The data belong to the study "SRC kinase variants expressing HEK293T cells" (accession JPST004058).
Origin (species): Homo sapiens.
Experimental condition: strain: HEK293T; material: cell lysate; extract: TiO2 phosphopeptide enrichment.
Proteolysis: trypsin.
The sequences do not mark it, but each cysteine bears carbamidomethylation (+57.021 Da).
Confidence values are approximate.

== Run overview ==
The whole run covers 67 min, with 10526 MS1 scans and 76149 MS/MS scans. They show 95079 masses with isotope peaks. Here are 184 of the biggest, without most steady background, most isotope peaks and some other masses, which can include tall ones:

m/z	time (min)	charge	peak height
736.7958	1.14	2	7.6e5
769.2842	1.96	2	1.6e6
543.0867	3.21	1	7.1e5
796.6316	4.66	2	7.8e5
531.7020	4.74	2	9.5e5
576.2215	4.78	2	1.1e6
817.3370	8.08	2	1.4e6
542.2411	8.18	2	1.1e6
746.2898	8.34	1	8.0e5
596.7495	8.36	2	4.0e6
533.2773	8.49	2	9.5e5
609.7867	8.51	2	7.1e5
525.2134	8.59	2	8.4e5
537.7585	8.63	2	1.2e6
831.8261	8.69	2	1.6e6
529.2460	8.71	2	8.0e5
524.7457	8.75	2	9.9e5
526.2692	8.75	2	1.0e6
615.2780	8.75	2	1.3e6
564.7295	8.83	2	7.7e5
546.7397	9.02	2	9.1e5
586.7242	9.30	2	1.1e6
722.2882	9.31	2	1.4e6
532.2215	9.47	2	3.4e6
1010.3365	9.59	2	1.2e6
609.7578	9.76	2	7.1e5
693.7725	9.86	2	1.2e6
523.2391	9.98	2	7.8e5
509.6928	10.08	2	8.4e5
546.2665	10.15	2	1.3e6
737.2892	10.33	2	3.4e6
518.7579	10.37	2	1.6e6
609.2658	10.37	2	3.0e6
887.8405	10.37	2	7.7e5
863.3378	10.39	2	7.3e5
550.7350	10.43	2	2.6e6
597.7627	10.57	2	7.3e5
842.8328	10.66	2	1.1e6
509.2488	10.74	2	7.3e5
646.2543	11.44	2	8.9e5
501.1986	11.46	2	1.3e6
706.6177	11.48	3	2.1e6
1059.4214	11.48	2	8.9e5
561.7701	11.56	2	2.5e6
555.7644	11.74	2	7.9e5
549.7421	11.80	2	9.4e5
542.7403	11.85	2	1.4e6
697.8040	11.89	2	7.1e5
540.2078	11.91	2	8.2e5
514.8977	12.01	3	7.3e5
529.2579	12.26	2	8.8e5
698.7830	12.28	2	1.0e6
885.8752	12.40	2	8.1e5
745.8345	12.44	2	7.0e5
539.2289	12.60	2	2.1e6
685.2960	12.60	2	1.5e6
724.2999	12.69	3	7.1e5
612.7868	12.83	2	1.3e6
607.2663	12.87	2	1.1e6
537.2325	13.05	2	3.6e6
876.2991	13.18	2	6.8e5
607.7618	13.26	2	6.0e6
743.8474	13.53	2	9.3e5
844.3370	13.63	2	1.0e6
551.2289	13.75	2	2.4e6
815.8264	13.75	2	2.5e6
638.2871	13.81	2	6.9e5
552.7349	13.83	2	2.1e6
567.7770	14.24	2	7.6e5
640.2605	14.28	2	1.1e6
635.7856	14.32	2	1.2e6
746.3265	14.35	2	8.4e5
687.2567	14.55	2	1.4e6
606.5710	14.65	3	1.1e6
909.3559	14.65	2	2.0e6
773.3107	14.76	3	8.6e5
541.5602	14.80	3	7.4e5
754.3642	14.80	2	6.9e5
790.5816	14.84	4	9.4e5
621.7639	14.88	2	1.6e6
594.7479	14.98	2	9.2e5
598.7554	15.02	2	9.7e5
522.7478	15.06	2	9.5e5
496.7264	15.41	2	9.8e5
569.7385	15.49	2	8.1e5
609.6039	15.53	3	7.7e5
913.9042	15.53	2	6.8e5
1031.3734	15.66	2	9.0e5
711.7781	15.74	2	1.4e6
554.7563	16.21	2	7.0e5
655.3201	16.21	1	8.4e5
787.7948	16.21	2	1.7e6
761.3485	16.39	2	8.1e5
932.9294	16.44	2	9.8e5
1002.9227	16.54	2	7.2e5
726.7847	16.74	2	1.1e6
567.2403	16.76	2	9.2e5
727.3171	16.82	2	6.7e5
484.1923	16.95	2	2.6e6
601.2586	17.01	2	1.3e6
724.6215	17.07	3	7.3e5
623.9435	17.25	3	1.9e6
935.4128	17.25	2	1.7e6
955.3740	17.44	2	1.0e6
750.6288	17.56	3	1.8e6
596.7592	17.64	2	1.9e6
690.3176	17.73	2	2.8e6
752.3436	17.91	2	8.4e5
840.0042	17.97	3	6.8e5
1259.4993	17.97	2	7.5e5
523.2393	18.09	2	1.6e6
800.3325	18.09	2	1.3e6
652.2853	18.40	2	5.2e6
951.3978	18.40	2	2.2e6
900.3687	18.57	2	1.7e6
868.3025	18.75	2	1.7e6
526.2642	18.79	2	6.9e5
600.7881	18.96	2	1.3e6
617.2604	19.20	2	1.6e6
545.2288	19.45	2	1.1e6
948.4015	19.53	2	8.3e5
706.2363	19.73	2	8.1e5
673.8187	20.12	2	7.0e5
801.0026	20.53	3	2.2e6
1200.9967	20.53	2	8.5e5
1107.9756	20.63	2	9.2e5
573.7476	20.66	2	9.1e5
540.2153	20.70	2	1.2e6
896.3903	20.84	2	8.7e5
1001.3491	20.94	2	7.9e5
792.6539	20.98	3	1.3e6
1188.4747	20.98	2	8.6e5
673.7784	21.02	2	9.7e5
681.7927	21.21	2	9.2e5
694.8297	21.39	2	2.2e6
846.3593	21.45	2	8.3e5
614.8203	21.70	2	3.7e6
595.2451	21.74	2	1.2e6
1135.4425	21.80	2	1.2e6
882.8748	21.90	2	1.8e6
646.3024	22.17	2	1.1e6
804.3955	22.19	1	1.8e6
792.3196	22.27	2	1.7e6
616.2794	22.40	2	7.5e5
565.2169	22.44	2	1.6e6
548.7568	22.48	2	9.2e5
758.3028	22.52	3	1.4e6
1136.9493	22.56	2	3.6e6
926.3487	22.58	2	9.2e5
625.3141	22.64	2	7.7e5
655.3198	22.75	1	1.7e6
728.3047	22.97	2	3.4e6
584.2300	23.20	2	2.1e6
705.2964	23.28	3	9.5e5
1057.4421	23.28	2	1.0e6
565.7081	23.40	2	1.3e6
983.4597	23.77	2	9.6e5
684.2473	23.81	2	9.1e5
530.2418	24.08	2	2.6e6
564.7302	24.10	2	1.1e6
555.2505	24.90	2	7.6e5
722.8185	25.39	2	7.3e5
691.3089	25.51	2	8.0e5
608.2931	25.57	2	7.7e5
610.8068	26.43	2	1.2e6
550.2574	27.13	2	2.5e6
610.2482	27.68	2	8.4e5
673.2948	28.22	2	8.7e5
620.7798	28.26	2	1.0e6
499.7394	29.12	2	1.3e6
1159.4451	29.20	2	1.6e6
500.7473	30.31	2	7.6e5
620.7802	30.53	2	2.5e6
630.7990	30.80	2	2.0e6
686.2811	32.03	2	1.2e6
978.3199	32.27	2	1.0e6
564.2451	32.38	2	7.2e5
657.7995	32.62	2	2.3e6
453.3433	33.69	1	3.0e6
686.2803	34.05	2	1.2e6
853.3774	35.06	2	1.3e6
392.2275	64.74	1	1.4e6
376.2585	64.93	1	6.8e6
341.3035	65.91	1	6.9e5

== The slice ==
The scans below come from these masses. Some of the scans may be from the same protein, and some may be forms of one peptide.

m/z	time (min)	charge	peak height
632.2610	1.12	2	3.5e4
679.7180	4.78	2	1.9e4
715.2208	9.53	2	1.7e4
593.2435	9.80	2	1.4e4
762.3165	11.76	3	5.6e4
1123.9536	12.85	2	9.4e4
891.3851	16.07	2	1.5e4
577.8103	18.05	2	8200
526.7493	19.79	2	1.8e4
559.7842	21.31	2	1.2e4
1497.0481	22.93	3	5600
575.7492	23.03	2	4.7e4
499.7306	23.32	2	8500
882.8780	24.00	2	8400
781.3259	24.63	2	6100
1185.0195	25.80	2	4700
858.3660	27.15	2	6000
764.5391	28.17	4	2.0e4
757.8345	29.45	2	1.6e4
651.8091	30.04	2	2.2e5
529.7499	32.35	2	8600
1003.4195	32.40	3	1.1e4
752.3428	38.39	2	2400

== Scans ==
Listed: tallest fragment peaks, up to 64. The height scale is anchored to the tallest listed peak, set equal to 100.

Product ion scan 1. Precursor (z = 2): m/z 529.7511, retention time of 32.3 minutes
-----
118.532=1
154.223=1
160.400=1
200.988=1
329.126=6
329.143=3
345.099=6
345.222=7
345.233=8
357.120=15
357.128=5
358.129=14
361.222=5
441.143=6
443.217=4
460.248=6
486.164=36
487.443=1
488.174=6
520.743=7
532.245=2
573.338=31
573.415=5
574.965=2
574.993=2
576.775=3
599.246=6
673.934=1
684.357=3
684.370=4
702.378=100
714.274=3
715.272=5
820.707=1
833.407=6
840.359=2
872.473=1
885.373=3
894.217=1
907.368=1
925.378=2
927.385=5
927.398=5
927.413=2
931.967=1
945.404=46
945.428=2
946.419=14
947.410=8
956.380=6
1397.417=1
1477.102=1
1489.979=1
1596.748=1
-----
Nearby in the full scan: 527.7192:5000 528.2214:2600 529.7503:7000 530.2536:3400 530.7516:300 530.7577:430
Interpreted peaks: 345.22 -> y3; 460.25 -> y4; 573.34 -> y5; 702.38 -> y6; 945.40 -> y7; 357.12 -> b2; 486.16 -> b3; 599.25 -> b4; 714.27 -> b5; 443.22 -> y4-NH3; 684.37 -> y6-H2O; 927.40 -> y7-H2O; 329.13 -> a2; 520.74 -> precursor-H2O²⁺
Sequence: LY[Phospho]ELDGLR
Certainty: near certain

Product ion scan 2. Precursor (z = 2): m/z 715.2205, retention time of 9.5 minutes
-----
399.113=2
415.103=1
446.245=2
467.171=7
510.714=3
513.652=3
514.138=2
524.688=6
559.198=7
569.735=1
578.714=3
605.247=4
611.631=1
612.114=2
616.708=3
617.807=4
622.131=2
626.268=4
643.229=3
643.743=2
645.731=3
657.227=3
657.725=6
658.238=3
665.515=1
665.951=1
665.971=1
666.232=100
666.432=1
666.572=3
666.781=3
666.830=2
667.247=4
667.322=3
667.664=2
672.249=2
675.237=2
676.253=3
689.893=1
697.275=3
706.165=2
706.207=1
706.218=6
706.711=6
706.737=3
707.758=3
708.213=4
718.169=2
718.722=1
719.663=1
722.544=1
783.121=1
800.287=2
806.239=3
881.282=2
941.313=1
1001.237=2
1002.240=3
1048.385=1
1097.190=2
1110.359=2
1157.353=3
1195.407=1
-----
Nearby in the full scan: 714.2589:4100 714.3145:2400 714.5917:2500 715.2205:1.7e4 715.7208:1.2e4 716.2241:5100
Interpreted peaks: 446.25 -> y3; 467.17 -> y6²⁺; 524.69 -> y7²⁺; 612.11 -> b5; 672.25 -> y4-NH3; 559.20 -> y8-H3PO4²⁺; 616.71 -> y9-H3PO4²⁺; 399.11 -> b4-H3PO4; 514.14 -> b5-H3PO4; 1001.24 -> b8-H3PO4; 666.23 -> precursor-H3PO4²⁺; 706.21 -> precursor-H2O²⁺; 1002.24 -> b8-H3PO4+i
Sequence: [Acetyl]-GDS[Phospho]DDEY[Phospho]DRR
Certainty: near certain

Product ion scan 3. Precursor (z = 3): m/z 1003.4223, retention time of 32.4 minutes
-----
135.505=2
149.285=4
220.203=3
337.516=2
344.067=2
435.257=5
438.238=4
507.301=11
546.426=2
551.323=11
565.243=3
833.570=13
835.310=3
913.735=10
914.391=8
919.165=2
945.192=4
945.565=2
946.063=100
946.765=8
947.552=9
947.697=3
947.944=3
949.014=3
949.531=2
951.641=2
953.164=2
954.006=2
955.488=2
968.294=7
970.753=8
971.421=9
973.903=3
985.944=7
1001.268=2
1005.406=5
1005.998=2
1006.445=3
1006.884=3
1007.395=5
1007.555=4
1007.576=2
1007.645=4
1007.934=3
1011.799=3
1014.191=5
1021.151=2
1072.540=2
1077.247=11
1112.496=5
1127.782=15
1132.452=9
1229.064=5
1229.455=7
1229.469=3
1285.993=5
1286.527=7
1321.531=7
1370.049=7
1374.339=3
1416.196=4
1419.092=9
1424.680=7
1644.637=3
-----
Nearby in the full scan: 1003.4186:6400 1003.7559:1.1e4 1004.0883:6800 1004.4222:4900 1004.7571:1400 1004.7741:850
Interpreted peaks: 1112.50 -> y9; 1229.47 -> y20²⁺; 1285.99 -> y21²⁺; 1321.53 -> y22²⁺; 1370.05 -> y23²⁺; 946.06 -> y24³⁺; 438.24 -> b5; 551.32 -> b6; 970.75 -> precursor-H3PO4³⁺
Sequence: TAPPALPTGY[Phospho]DSEEEEESRPMSYDEK
Certainty: toss-up
Next best: TAPPALPTGYDSEEEEESRPMSY[Phospho]DEK (long shot)
Localization is not certain.

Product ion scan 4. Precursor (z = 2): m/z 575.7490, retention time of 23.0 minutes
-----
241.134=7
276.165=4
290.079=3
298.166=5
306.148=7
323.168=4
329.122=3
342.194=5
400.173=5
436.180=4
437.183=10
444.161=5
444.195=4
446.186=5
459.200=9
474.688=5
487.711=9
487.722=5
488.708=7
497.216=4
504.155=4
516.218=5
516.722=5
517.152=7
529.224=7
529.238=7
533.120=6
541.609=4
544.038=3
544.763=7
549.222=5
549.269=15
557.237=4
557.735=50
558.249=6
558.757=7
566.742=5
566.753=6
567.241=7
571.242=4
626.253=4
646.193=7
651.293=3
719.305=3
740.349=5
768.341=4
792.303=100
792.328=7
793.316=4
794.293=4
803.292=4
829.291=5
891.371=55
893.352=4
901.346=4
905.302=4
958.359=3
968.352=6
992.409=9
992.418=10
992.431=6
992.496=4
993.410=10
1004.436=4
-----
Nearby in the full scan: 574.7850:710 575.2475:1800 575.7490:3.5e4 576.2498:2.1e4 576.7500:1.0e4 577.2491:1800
Interpreted peaks: 436.18 -> y3; 549.27 -> y4; 792.30 -> y5; 891.37 -> y6; 446.19 -> y6²⁺; 992.42 -> y7; 437.18 -> y6-H2O²⁺; 487.71 -> y7-H2O²⁺; 566.74 -> precursor-H2O²⁺; 567.24 -> precursor-NH3²⁺; 290.08 -> internal CE; 517.15 -> internal Y[Phospho]LC; 557.24 -> internal TVY[Phospho]L; 646.19 -> internal Y[Phospho]LCE
Sequence: GTTVY[Phospho]LCEK
Certainty: near certain

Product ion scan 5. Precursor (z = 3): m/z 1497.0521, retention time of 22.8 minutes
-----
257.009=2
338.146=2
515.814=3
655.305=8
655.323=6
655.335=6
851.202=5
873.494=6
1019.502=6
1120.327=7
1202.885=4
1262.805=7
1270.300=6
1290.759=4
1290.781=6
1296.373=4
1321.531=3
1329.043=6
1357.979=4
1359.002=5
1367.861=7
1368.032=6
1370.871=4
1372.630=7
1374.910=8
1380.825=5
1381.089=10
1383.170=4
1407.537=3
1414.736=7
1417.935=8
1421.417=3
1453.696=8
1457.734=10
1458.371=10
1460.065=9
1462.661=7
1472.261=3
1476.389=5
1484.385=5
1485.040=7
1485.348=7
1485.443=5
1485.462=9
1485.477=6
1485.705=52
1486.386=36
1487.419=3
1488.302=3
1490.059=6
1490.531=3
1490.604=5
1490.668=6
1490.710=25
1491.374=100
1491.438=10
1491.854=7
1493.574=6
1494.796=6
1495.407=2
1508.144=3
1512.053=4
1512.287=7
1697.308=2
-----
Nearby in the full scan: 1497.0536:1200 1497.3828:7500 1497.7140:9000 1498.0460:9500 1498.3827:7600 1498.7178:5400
Interpreted peaks: nothing assigned
Sequence: not identified

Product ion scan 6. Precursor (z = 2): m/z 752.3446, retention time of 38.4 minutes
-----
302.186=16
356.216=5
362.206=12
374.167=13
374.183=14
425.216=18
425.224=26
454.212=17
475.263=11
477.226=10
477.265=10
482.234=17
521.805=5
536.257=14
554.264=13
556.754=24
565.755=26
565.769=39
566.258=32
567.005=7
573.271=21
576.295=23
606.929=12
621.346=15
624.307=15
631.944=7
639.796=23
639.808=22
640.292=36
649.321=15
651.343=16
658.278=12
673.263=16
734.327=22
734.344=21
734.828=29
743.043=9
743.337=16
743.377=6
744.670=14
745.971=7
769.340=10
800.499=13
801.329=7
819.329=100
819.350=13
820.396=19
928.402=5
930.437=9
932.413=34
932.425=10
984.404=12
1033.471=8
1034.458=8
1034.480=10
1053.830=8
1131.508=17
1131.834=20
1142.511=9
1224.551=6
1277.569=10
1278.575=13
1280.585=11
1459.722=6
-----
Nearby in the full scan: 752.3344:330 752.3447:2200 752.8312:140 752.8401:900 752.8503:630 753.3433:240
Interpreted peaks: 362.21 -> y3; 477.23 -> y4; 576.30 -> y5; 819.33 -> y6; 932.41 -> y7; 1033.47 -> y8; 565.76 -> y9²⁺; 1277.57 -> y10; 374.17 -> b3; 928.40 -> b7; 801.33 -> y6-H2O; 556.75 -> y9-H2O²⁺; 554.26 -> b5-H2O; 743.34 -> precursor-H2O²⁺; 566.26 -> y9²⁺+i; 1278.58 -> y10+i
Sequence: EPFPTIY[Phospho]VDSQK
Certainty: near certain

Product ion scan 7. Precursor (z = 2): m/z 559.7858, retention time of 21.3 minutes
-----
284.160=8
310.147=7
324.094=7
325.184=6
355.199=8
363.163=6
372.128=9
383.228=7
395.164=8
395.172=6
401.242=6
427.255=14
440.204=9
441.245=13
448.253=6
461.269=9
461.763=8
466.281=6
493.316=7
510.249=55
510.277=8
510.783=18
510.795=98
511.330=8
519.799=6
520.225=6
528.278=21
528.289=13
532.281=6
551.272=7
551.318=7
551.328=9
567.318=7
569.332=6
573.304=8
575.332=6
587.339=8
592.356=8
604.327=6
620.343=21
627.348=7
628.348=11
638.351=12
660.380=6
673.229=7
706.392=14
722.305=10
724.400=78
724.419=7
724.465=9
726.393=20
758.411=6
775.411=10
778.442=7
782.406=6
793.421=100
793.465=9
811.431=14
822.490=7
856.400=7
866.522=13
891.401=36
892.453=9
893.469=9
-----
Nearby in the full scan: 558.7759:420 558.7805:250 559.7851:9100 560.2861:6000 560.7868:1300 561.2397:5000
Interpreted peaks: 441.25 -> y4; 528.28 -> y5; 627.35 -> y6; 724.40 -> y7; 891.40 -> y8; 510.25 -> y9²⁺; 395.17 -> b3; 892.45 -> b8; 310.15 -> y3-H2O; 510.28 -> y5-H2O; 706.39 -> y7-H2O; 793.42 -> y8-H3PO4; 461.27 -> y9-H3PO4²⁺; 493.32 -> b5-H3PO4; 510.80 -> precursor-H3PO4²⁺; 551.27 -> precursor-NH3²⁺; 284.16 -> internal PVS; 401.24 -> internal VSLT; 569.33 -> internal PVSLTA
Sequence: VKS[Phospho]PVSLTAH
Certainty: near certain

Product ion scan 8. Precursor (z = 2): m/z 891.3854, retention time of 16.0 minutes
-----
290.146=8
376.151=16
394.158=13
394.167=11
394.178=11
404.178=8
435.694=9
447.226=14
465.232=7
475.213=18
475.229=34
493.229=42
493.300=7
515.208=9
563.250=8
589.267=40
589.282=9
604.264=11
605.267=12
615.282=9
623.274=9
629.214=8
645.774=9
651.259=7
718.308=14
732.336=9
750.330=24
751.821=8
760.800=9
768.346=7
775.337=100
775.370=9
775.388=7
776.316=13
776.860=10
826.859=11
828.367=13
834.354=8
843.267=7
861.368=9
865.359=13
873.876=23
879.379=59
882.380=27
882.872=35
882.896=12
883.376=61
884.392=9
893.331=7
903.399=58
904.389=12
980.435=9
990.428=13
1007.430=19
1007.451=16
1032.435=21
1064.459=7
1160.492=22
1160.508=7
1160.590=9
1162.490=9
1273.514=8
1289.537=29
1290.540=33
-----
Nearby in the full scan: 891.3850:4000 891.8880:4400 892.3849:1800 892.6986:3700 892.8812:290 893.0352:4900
Interpreted peaks: 290.15 -> y2; 475.23 -> y4; 589.27 -> y5; 718.31 -> y6; 775.34 -> y7; 903.40 -> y8; 1032.44 -> y9; 1160.49 -> y10; 1289.54 -> y11; 826.86 -> y14²⁺; 394.16 -> b3; 493.23 -> b4; 750.33 -> b6; 879.38 -> b7; 1007.43 -> b8; 1064.46 -> b9; 376.15 -> b3-H2O; 475.21 -> b4-H2O; 604.26 -> b5-H2O; 861.37 -> b7-H2O; 465.23 -> a4; 882.38 -> precursor-H2O²⁺; 882.87 -> precursor-NH3²⁺; 515.21 -> internal EQEQ; 883.38 -> precursor-NH3²⁺+i; 1290.54 -> y11+i
Sequence: ETYVEQEQGENANDR
Certainty: near certain

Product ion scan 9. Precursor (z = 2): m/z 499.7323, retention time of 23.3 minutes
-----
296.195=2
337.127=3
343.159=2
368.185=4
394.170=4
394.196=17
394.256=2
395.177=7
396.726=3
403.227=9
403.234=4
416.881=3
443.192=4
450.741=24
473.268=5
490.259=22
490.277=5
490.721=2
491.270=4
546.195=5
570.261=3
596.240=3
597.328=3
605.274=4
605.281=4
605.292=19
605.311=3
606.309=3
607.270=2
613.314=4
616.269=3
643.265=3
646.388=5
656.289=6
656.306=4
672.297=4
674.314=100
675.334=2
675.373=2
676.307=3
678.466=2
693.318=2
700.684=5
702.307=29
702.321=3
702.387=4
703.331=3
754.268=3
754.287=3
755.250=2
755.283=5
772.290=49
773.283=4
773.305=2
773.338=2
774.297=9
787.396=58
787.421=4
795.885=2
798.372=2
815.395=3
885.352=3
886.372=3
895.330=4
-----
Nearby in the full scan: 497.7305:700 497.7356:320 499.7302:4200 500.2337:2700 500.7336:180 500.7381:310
Interpreted peaks: 403.23 -> y3; 490.26 -> y4; 605.29 -> y5; 772.29 -> y6; 443.19 -> y7²⁺; 394.17 -> b3; 596.24 -> b5; 674.31 -> y6-H3PO4; 754.27 -> y6-H2O; 755.25 -> y6-NH3; 787.40 -> y7-H3PO4; 394.20 -> y7-H3PO4²⁺; 296.20 -> b3-H3PO4; 597.33 -> b6-H3PO4; 450.74 -> precursor-H3PO4²⁺; 490.72 -> precursor-H2O²⁺
Sequence: LIS[Phospho]DSVER
Certainty: near certain

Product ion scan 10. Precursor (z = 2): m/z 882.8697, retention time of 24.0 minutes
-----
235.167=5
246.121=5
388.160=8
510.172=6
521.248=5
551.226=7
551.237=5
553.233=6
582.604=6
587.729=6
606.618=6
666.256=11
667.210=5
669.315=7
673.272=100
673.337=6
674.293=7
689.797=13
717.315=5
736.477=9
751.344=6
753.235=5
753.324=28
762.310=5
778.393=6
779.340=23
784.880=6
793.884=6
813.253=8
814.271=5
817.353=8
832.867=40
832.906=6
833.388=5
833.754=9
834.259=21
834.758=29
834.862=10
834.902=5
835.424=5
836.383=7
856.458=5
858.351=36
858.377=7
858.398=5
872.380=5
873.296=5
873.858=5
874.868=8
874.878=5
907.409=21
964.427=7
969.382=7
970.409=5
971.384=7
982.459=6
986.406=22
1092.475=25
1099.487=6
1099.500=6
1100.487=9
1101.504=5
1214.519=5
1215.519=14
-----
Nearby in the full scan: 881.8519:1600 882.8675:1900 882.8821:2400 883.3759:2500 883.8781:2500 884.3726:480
Interpreted peaks: 673.27 -> y5; 858.35 -> y7; 986.41 -> y8; 1099.49 -> y9; 1214.52 -> y10; 753.32 -> y12²⁺; 817.35 -> y13²⁺; 388.16 -> b3; 551.23 -> b4; 666.26 -> b5; 779.34 -> b6; 907.41 -> b7; 964.43 -> b8; 1092.48 -> b9; 969.38 -> y8-NH3; 762.31 -> b6-NH3; 751.34 -> a6; 873.86 -> precursor-H2O²⁺
Sequence: MQQYDLQGQPY[Phospho]GTR
Certainty: very likely

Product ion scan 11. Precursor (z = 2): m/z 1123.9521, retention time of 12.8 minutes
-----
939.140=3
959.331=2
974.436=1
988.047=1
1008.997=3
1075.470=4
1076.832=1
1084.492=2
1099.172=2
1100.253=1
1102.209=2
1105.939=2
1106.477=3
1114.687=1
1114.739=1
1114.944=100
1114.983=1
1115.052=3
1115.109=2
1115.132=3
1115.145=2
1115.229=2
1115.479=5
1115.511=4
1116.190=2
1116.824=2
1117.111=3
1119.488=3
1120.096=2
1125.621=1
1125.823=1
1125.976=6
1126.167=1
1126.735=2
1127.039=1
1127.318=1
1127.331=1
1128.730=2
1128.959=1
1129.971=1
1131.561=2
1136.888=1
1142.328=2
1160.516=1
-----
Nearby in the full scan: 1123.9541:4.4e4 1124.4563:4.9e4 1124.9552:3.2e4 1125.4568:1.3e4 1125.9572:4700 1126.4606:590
Interpreted peaks: 974.44 -> y8; 1160.52 -> y10; 959.33 -> b7; 1114.94 -> precursor-H2O²⁺
Sequence: ETY[Phospho]VEQEQGENANDRNDR
Certainty: toss-up
Next best: ET[Phospho]YVEQEQGENANDRNDR (long shot)
Localization is not certain.

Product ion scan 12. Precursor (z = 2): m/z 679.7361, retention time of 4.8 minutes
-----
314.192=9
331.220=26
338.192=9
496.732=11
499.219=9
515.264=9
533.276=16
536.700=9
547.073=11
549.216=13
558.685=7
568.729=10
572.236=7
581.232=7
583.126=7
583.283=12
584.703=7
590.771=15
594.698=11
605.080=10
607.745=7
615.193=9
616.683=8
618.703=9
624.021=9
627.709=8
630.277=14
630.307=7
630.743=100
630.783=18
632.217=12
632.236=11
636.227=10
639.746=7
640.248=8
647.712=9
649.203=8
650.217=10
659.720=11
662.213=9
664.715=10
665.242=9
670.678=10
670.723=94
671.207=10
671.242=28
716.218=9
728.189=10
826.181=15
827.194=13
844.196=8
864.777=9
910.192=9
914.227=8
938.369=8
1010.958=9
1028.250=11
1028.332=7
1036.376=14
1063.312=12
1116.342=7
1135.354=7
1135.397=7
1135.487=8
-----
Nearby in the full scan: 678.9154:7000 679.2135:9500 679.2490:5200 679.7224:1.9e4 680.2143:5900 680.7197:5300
Interpreted peaks: 331.22 -> y2; 533.28 -> y4; 636.23 -> y8²⁺; 826.18 -> b5; 1028.25 -> b7; 314.19 -> y2-NH3; 515.26 -> y4-H2O; 630.31 -> y5-H2O; 1116.34 -> y7-H2O; 558.69 -> y7-H2O²⁺; 627.71 -> y8-NH3²⁺; 630.74 -> precursor-H3PO4²⁺; 670.72 -> precursor-H2O²⁺; 671.21 -> precursor-NH3²⁺
Sequence: SHY[Phospho]Y[Phospho]DSDRR
Certainty: toss-up
Next best: S[Phospho]HYY[Phospho]DSDRR (long shot); S[Phospho]HY[Phospho]YDSDRR (long shot)
Localization is not certain.

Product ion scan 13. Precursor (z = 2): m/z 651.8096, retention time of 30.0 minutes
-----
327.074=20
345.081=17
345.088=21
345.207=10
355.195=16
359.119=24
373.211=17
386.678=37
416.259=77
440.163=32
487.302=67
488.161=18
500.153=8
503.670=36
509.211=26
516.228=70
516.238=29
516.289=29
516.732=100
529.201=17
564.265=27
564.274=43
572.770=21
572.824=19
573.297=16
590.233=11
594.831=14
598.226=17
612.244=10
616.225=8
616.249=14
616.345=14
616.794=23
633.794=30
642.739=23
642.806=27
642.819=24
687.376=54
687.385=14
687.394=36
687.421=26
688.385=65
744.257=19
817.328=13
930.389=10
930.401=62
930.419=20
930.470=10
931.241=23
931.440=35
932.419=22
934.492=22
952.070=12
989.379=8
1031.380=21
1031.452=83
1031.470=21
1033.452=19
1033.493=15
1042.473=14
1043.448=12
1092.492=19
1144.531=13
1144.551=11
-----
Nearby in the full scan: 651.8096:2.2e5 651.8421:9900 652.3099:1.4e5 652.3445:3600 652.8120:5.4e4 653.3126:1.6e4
Interpreted peaks: 416.26 -> y3; 487.30 -> y4; 616.35 -> y5; 687.38 -> y6; 930.40 -> y7; 1031.45 -> y8; 516.23 -> y8²⁺; 1144.53 -> y9; 572.77 -> y9²⁺; 373.21 -> b4; 616.25 -> b5; 564.27 -> y9-NH3²⁺; 355.20 -> b4-H2O; 598.23 -> b5-H2O; 642.81 -> precursor-H2O²⁺; 529.20 -> internal LTY[Phospho]A
Sequence: ASLTY[Phospho]AEAQLR
Certainty: near certain

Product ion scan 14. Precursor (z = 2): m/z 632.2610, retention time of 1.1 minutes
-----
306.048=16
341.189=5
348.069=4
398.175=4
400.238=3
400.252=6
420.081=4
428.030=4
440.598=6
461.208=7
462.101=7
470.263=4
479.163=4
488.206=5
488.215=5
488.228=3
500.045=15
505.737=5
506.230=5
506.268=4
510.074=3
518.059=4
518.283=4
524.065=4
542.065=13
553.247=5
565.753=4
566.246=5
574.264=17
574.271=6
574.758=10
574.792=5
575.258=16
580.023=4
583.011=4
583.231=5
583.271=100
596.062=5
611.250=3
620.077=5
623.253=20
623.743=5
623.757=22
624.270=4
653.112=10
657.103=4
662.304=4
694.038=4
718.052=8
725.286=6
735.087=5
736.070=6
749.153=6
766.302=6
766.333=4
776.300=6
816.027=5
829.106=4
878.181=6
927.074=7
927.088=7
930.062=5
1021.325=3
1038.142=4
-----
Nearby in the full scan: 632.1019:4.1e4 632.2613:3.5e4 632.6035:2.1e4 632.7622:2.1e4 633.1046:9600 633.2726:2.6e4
Interpreted peaks: 776.30 -> y5; 488.21 -> b4; 766.30 -> b6; 400.24 -> y3-H3PO4; 583.27 -> precursor-H3PO4²⁺; 623.25 -> precursor-H2O²⁺; 623.74 -> precursor-NH3²⁺; 623.76 -> precursor-H2O²⁺+i
Sequence: ERSDYDRS[Phospho]R
Certainty: likely
Next best: ERSDY[Phospho]DRSR (long shot)
Localization is not certain.

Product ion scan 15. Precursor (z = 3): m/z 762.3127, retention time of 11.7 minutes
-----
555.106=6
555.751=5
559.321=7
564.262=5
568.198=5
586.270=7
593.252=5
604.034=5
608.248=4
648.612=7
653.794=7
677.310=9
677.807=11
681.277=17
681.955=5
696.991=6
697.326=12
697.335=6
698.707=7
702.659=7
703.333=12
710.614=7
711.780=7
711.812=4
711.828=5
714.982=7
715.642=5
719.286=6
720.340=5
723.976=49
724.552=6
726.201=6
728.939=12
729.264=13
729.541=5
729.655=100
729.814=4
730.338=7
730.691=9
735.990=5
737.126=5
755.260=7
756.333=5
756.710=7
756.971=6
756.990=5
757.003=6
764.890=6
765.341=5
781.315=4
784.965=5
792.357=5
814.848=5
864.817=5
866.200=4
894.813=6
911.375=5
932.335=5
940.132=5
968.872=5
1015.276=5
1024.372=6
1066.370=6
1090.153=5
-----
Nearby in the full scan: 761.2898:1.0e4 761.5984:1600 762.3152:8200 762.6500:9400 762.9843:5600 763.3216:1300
Interpreted peaks: nothing assigned
Sequence: none found

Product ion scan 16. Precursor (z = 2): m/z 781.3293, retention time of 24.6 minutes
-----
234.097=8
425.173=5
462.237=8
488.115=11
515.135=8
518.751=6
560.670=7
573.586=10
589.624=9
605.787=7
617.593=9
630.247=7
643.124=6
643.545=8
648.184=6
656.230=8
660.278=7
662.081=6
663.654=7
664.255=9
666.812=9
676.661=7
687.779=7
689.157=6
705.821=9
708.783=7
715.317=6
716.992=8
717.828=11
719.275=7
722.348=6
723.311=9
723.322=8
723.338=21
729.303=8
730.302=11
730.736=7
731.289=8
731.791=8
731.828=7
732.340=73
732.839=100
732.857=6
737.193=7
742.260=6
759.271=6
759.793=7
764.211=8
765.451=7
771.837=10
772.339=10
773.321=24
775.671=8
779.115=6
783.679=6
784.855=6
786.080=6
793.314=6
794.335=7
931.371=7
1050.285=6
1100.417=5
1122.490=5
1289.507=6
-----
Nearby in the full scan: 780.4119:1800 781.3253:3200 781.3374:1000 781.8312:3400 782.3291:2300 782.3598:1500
Interpreted peaks: 462.24 -> y3; 1122.49 -> y9; 1289.51 -> y10; 656.23 -> b6; 1100.42 -> b10; 732.34 -> precursor-H3PO4²⁺; 732.84 -> precursor-H3PO4²⁺+i
Sequence: KGSS[Phospho]TDISEDWEK
Certainty: toss-up
Next best: KGS[Phospho]STDISEDWEK (long shot); KGSST[Phospho]DISEDWEK (long shot)
Localization is not certain.

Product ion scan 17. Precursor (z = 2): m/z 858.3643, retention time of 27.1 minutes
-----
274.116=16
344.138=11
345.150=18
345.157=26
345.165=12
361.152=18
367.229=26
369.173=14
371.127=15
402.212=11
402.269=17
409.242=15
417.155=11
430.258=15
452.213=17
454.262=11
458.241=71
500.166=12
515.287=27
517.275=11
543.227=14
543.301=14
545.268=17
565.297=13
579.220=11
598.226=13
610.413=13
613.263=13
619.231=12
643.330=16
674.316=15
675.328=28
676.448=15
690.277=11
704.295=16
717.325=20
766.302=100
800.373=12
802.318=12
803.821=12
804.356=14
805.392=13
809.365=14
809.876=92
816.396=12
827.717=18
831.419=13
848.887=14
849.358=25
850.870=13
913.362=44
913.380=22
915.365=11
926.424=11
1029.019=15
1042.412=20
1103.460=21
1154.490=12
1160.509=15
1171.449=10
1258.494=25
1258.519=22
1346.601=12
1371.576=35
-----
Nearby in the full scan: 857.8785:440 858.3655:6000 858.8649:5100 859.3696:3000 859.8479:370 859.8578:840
Interpreted peaks: 371.13 -> y3; 500.17 -> y4; 613.26 -> y5; 913.36 -> y8; 1042.41 -> y9; 1171.45 -> y10; 1258.49 -> y11; 1371.58 -> y12; 766.30 -> y13²⁺; 345.16 -> b3; 458.24 -> b4; 545.27 -> b5; 674.32 -> b6; 1103.46 -> b10; 515.29 -> y5-H3PO4; 1160.51 -> y11-H3PO4; 717.33 -> y13-H3PO4²⁺; 517.28 -> a5; 809.37 -> precursor-H3PO4²⁺; 849.36 -> precursor-H2O²⁺; 361.15 -> internal CLS
Sequence: LACLSEEGNEIES[Phospho]GK
Certainty: near certain

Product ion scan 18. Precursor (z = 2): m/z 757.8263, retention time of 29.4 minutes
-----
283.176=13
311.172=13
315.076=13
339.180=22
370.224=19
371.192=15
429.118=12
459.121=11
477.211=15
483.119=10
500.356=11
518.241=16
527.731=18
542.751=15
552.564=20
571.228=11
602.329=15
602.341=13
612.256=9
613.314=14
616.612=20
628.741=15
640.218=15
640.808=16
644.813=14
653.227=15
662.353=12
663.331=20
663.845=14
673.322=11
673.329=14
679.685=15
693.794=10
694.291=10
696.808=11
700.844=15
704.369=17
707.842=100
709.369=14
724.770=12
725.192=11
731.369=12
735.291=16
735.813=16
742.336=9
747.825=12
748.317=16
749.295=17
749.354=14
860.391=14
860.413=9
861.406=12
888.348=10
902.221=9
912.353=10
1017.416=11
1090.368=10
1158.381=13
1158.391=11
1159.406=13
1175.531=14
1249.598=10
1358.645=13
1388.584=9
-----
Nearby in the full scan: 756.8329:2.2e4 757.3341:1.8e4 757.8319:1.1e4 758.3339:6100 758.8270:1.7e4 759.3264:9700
Interpreted peaks: 602.33 -> y5; 731.37 -> y6; 693.79 -> y11²⁺; 1158.39 -> b10; 571.23 -> y9-H2O²⁺; 1175.53 -> y10-H3PO4; 628.74 -> y10-NH3²⁺; 644.81 -> y11-H3PO4²⁺; 673.32 -> y12-H3PO4²⁺; 749.30 -> precursor-NH3²⁺; 694.29 -> y11²⁺+i
Sequence: AGLNCS[Phospho]TENMPIK
Certainty: likely
Next best: AGLNCST[Phospho]ENMPIK (long shot)
Localization is not certain.

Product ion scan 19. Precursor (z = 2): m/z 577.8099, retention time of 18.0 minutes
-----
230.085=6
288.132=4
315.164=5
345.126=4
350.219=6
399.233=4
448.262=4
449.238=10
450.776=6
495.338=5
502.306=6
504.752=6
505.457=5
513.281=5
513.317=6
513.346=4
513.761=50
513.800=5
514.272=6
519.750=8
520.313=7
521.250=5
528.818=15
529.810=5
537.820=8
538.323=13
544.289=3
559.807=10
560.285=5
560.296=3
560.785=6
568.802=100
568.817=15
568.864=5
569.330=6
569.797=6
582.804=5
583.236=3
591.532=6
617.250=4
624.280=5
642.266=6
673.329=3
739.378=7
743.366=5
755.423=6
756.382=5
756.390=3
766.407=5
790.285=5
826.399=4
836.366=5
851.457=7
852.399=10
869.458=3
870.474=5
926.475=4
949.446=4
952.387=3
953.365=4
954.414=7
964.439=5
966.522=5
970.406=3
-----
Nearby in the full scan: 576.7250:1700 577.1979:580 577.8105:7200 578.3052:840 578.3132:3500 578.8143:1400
Interpreted peaks: 513.35 -> y4; 756.38 -> y5; 869.46 -> y6; 513.28 -> y7²⁺; 399.23 -> b3; 642.27 -> b4; 852.40 -> b6; 504.75 -> b7²⁺; 495.34 -> y4-H2O; 528.82 -> precursor-H3PO4²⁺; 568.80 -> precursor-H2O²⁺
Sequence: ERLY[Phospho]PLRK
Certainty: near certain

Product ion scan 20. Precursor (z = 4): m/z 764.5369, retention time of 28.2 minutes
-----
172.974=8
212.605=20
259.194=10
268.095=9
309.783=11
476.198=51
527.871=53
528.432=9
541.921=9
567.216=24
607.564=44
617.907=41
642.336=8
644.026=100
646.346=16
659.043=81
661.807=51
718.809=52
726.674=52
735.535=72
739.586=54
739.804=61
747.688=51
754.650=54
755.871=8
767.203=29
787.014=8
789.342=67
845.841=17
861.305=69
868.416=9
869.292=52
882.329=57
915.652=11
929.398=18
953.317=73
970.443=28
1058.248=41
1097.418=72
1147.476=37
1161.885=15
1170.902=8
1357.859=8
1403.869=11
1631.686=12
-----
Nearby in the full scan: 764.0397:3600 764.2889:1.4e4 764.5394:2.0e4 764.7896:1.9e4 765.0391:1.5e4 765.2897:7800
Interpreted peaks: nothing assigned
Sequence: no confident match

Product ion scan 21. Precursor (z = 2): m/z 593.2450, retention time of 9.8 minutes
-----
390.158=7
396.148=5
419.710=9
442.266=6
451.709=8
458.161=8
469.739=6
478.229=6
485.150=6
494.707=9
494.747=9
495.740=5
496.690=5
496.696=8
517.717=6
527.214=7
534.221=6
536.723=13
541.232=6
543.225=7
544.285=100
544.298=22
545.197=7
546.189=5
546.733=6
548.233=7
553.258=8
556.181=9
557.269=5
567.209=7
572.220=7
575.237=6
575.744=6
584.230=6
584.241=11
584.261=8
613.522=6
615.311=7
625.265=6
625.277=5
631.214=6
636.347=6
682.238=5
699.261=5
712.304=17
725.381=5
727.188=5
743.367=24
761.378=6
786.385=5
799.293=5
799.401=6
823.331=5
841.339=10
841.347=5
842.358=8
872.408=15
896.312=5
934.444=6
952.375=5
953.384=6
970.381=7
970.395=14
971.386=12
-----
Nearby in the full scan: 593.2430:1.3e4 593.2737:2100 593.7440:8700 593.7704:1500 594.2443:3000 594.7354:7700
Interpreted peaks: 625.27 -> y5; 712.30 -> y6; 841.35 -> y7; 970.38 -> y8; 743.37 -> y7-H3PO4; 823.33 -> y7-H2O; 872.41 -> y8-H3PO4; 952.38 -> y8-H2O; 527.21 -> y9-H2O²⁺; 631.21 -> b6-NH3; 584.24 -> precursor-H2O²⁺
Sequence: NTEESSS[Phospho]PVR
Certainty: likely
Next best: NTEESS[Phospho]SPVR (long shot)
Localization is not certain.

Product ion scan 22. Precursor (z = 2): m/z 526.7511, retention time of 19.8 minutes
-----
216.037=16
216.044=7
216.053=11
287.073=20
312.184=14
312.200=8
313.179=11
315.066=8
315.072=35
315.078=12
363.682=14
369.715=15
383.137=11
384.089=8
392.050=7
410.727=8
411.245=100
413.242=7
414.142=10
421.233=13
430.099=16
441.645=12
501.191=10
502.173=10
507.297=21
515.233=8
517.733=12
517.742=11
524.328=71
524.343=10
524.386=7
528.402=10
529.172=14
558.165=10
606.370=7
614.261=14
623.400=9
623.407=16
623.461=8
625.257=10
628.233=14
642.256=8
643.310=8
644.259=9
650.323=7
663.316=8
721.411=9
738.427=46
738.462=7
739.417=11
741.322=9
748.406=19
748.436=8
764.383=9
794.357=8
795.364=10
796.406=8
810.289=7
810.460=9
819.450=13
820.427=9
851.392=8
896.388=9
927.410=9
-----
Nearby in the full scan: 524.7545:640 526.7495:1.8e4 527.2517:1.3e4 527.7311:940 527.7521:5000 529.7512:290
Interpreted peaks: 411.25 -> y3; 524.33 -> y4; 623.40 -> y5; 312.20 -> y5²⁺; 738.43 -> y6; 369.72 -> y6²⁺; 315.07 -> b2; 430.10 -> b3; 529.17 -> b4; 642.26 -> b5; 741.32 -> b6; 507.30 -> y4-NH3; 606.37 -> y5-NH3; 721.41 -> y6-NH3; 216.04 -> a1; 614.26 -> a5; 517.74 -> precursor-H2O²⁺
Sequence: Y[Phospho]ADVIVHR
Certainty: near certain

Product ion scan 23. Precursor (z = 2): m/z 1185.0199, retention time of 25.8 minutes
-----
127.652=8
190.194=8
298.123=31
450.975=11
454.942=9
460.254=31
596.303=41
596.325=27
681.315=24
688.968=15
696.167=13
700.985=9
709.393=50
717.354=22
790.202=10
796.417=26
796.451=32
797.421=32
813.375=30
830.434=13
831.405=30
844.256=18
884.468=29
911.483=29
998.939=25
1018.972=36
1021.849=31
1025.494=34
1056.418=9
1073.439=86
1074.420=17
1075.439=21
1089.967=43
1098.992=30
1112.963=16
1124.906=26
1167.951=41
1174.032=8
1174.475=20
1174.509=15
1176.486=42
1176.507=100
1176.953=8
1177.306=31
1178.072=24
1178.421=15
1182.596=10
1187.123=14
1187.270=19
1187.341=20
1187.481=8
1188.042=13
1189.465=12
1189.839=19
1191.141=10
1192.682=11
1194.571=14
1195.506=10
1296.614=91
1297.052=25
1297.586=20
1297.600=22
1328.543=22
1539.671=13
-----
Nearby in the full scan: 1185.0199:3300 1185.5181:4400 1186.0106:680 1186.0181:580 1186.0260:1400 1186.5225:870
Interpreted peaks: 596.30 -> y5; 709.39 -> y6; 796.42 -> y7; 1025.49 -> y9; 1296.61 -> y12; 1539.67 -> y13; 1073.44 -> b9; 813.38 -> b8-NH3; 1056.42 -> b9-NH3; 1176.51 -> precursor-NH3²⁺
Sequence: SSAQLQTNY[Phospho]PSSDNSLYTNAK
Certainty: likely
Next best: S[Phospho]SAQLQTNYPSSDNSLYTNAK (long shot)
Localization is not certain.

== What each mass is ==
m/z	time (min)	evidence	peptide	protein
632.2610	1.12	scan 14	ERSDYDRS[Phospho]R (site uncertain)	SRRT
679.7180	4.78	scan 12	SHY[Phospho]Y[Phospho]DSDRR (site uncertain)	SETD2
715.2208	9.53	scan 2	[Acetyl]-GDS[Phospho]DDEY[Phospho]DRR	SRRT
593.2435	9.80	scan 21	NTEESSS[Phospho]PVR (site uncertain)	ZC3H13
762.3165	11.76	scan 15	unknown	-
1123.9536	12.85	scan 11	ETY[Phospho]VEQEQGENANDRNDR (uncertain)	DIS3, if the peptide is right
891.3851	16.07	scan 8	ETYVEQEQGENANDR	DIS3
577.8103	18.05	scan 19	ERLY[Phospho]PLRK	RPL35
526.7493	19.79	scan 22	Y[Phospho]ADVIVHR	DIS3
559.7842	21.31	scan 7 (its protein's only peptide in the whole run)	VKS[Phospho]PVSLTAH	RBL1 (rests on one peptide)
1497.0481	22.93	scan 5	unknown	-
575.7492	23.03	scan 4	GTTVY[Phospho]LCEK	DIS3
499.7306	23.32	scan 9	LIS[Phospho]DSVER	ZC3H13
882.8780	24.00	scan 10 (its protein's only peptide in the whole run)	MQQYDLQGQPY[Phospho]GTR	NCLN (rests on one peptide)
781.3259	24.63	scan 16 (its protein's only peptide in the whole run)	KGSS[Phospho]TDISEDWEK (site uncertain)	BSDC1 (rests on one peptide)
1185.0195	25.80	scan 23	SSAQLQTNY[Phospho]PSSDNSLYTNAK (site uncertain)	MAX (or a close relative)
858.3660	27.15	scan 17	LACLSEEGNEIES[Phospho]GK	DIS3
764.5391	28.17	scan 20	unknown	-
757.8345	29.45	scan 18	AGLNCS[Phospho]TENMPIK (site uncertain)	EIF2S1
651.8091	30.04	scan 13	ASLTY[Phospho]AEAQLR	DIS3
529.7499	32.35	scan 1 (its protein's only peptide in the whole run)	LY[Phospho]ELDGLR	UCHL5 (rests on one peptide)
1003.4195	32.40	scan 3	TAPPALPTGY[Phospho]DSEEEEESRPMSYDEK (only a guess)	BRD2, if the peptide is right
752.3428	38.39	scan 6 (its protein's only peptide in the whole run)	EPFPTIY[Phospho]VDSQK	NARS1 (rests on one peptide)

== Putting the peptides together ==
- Scans 2 and 14: 2 peptides of Serrate RNA effector molecule homolog (SRRT, Q9BXP5). These scans cover residues 2-11 and 19-27 of its 876 residues.
- Scans 4, 8, 13, 17 and 22: 5 peptides of Exosome complex exonuclease RRP44 (DIS3, Q9Y2L1). These scans cover residues 130-144, 211-225, 527-535, 586-596 and 782-789 of its 958 residues. Scan 11 may belong here too.
- Scans 9 and 21: 2 peptides of Zinc finger CCCH domain-containing protein 13 (ZC3H13, Q5T200). These scans cover residues 104-113 and 1362-1369 of its 1668 residues.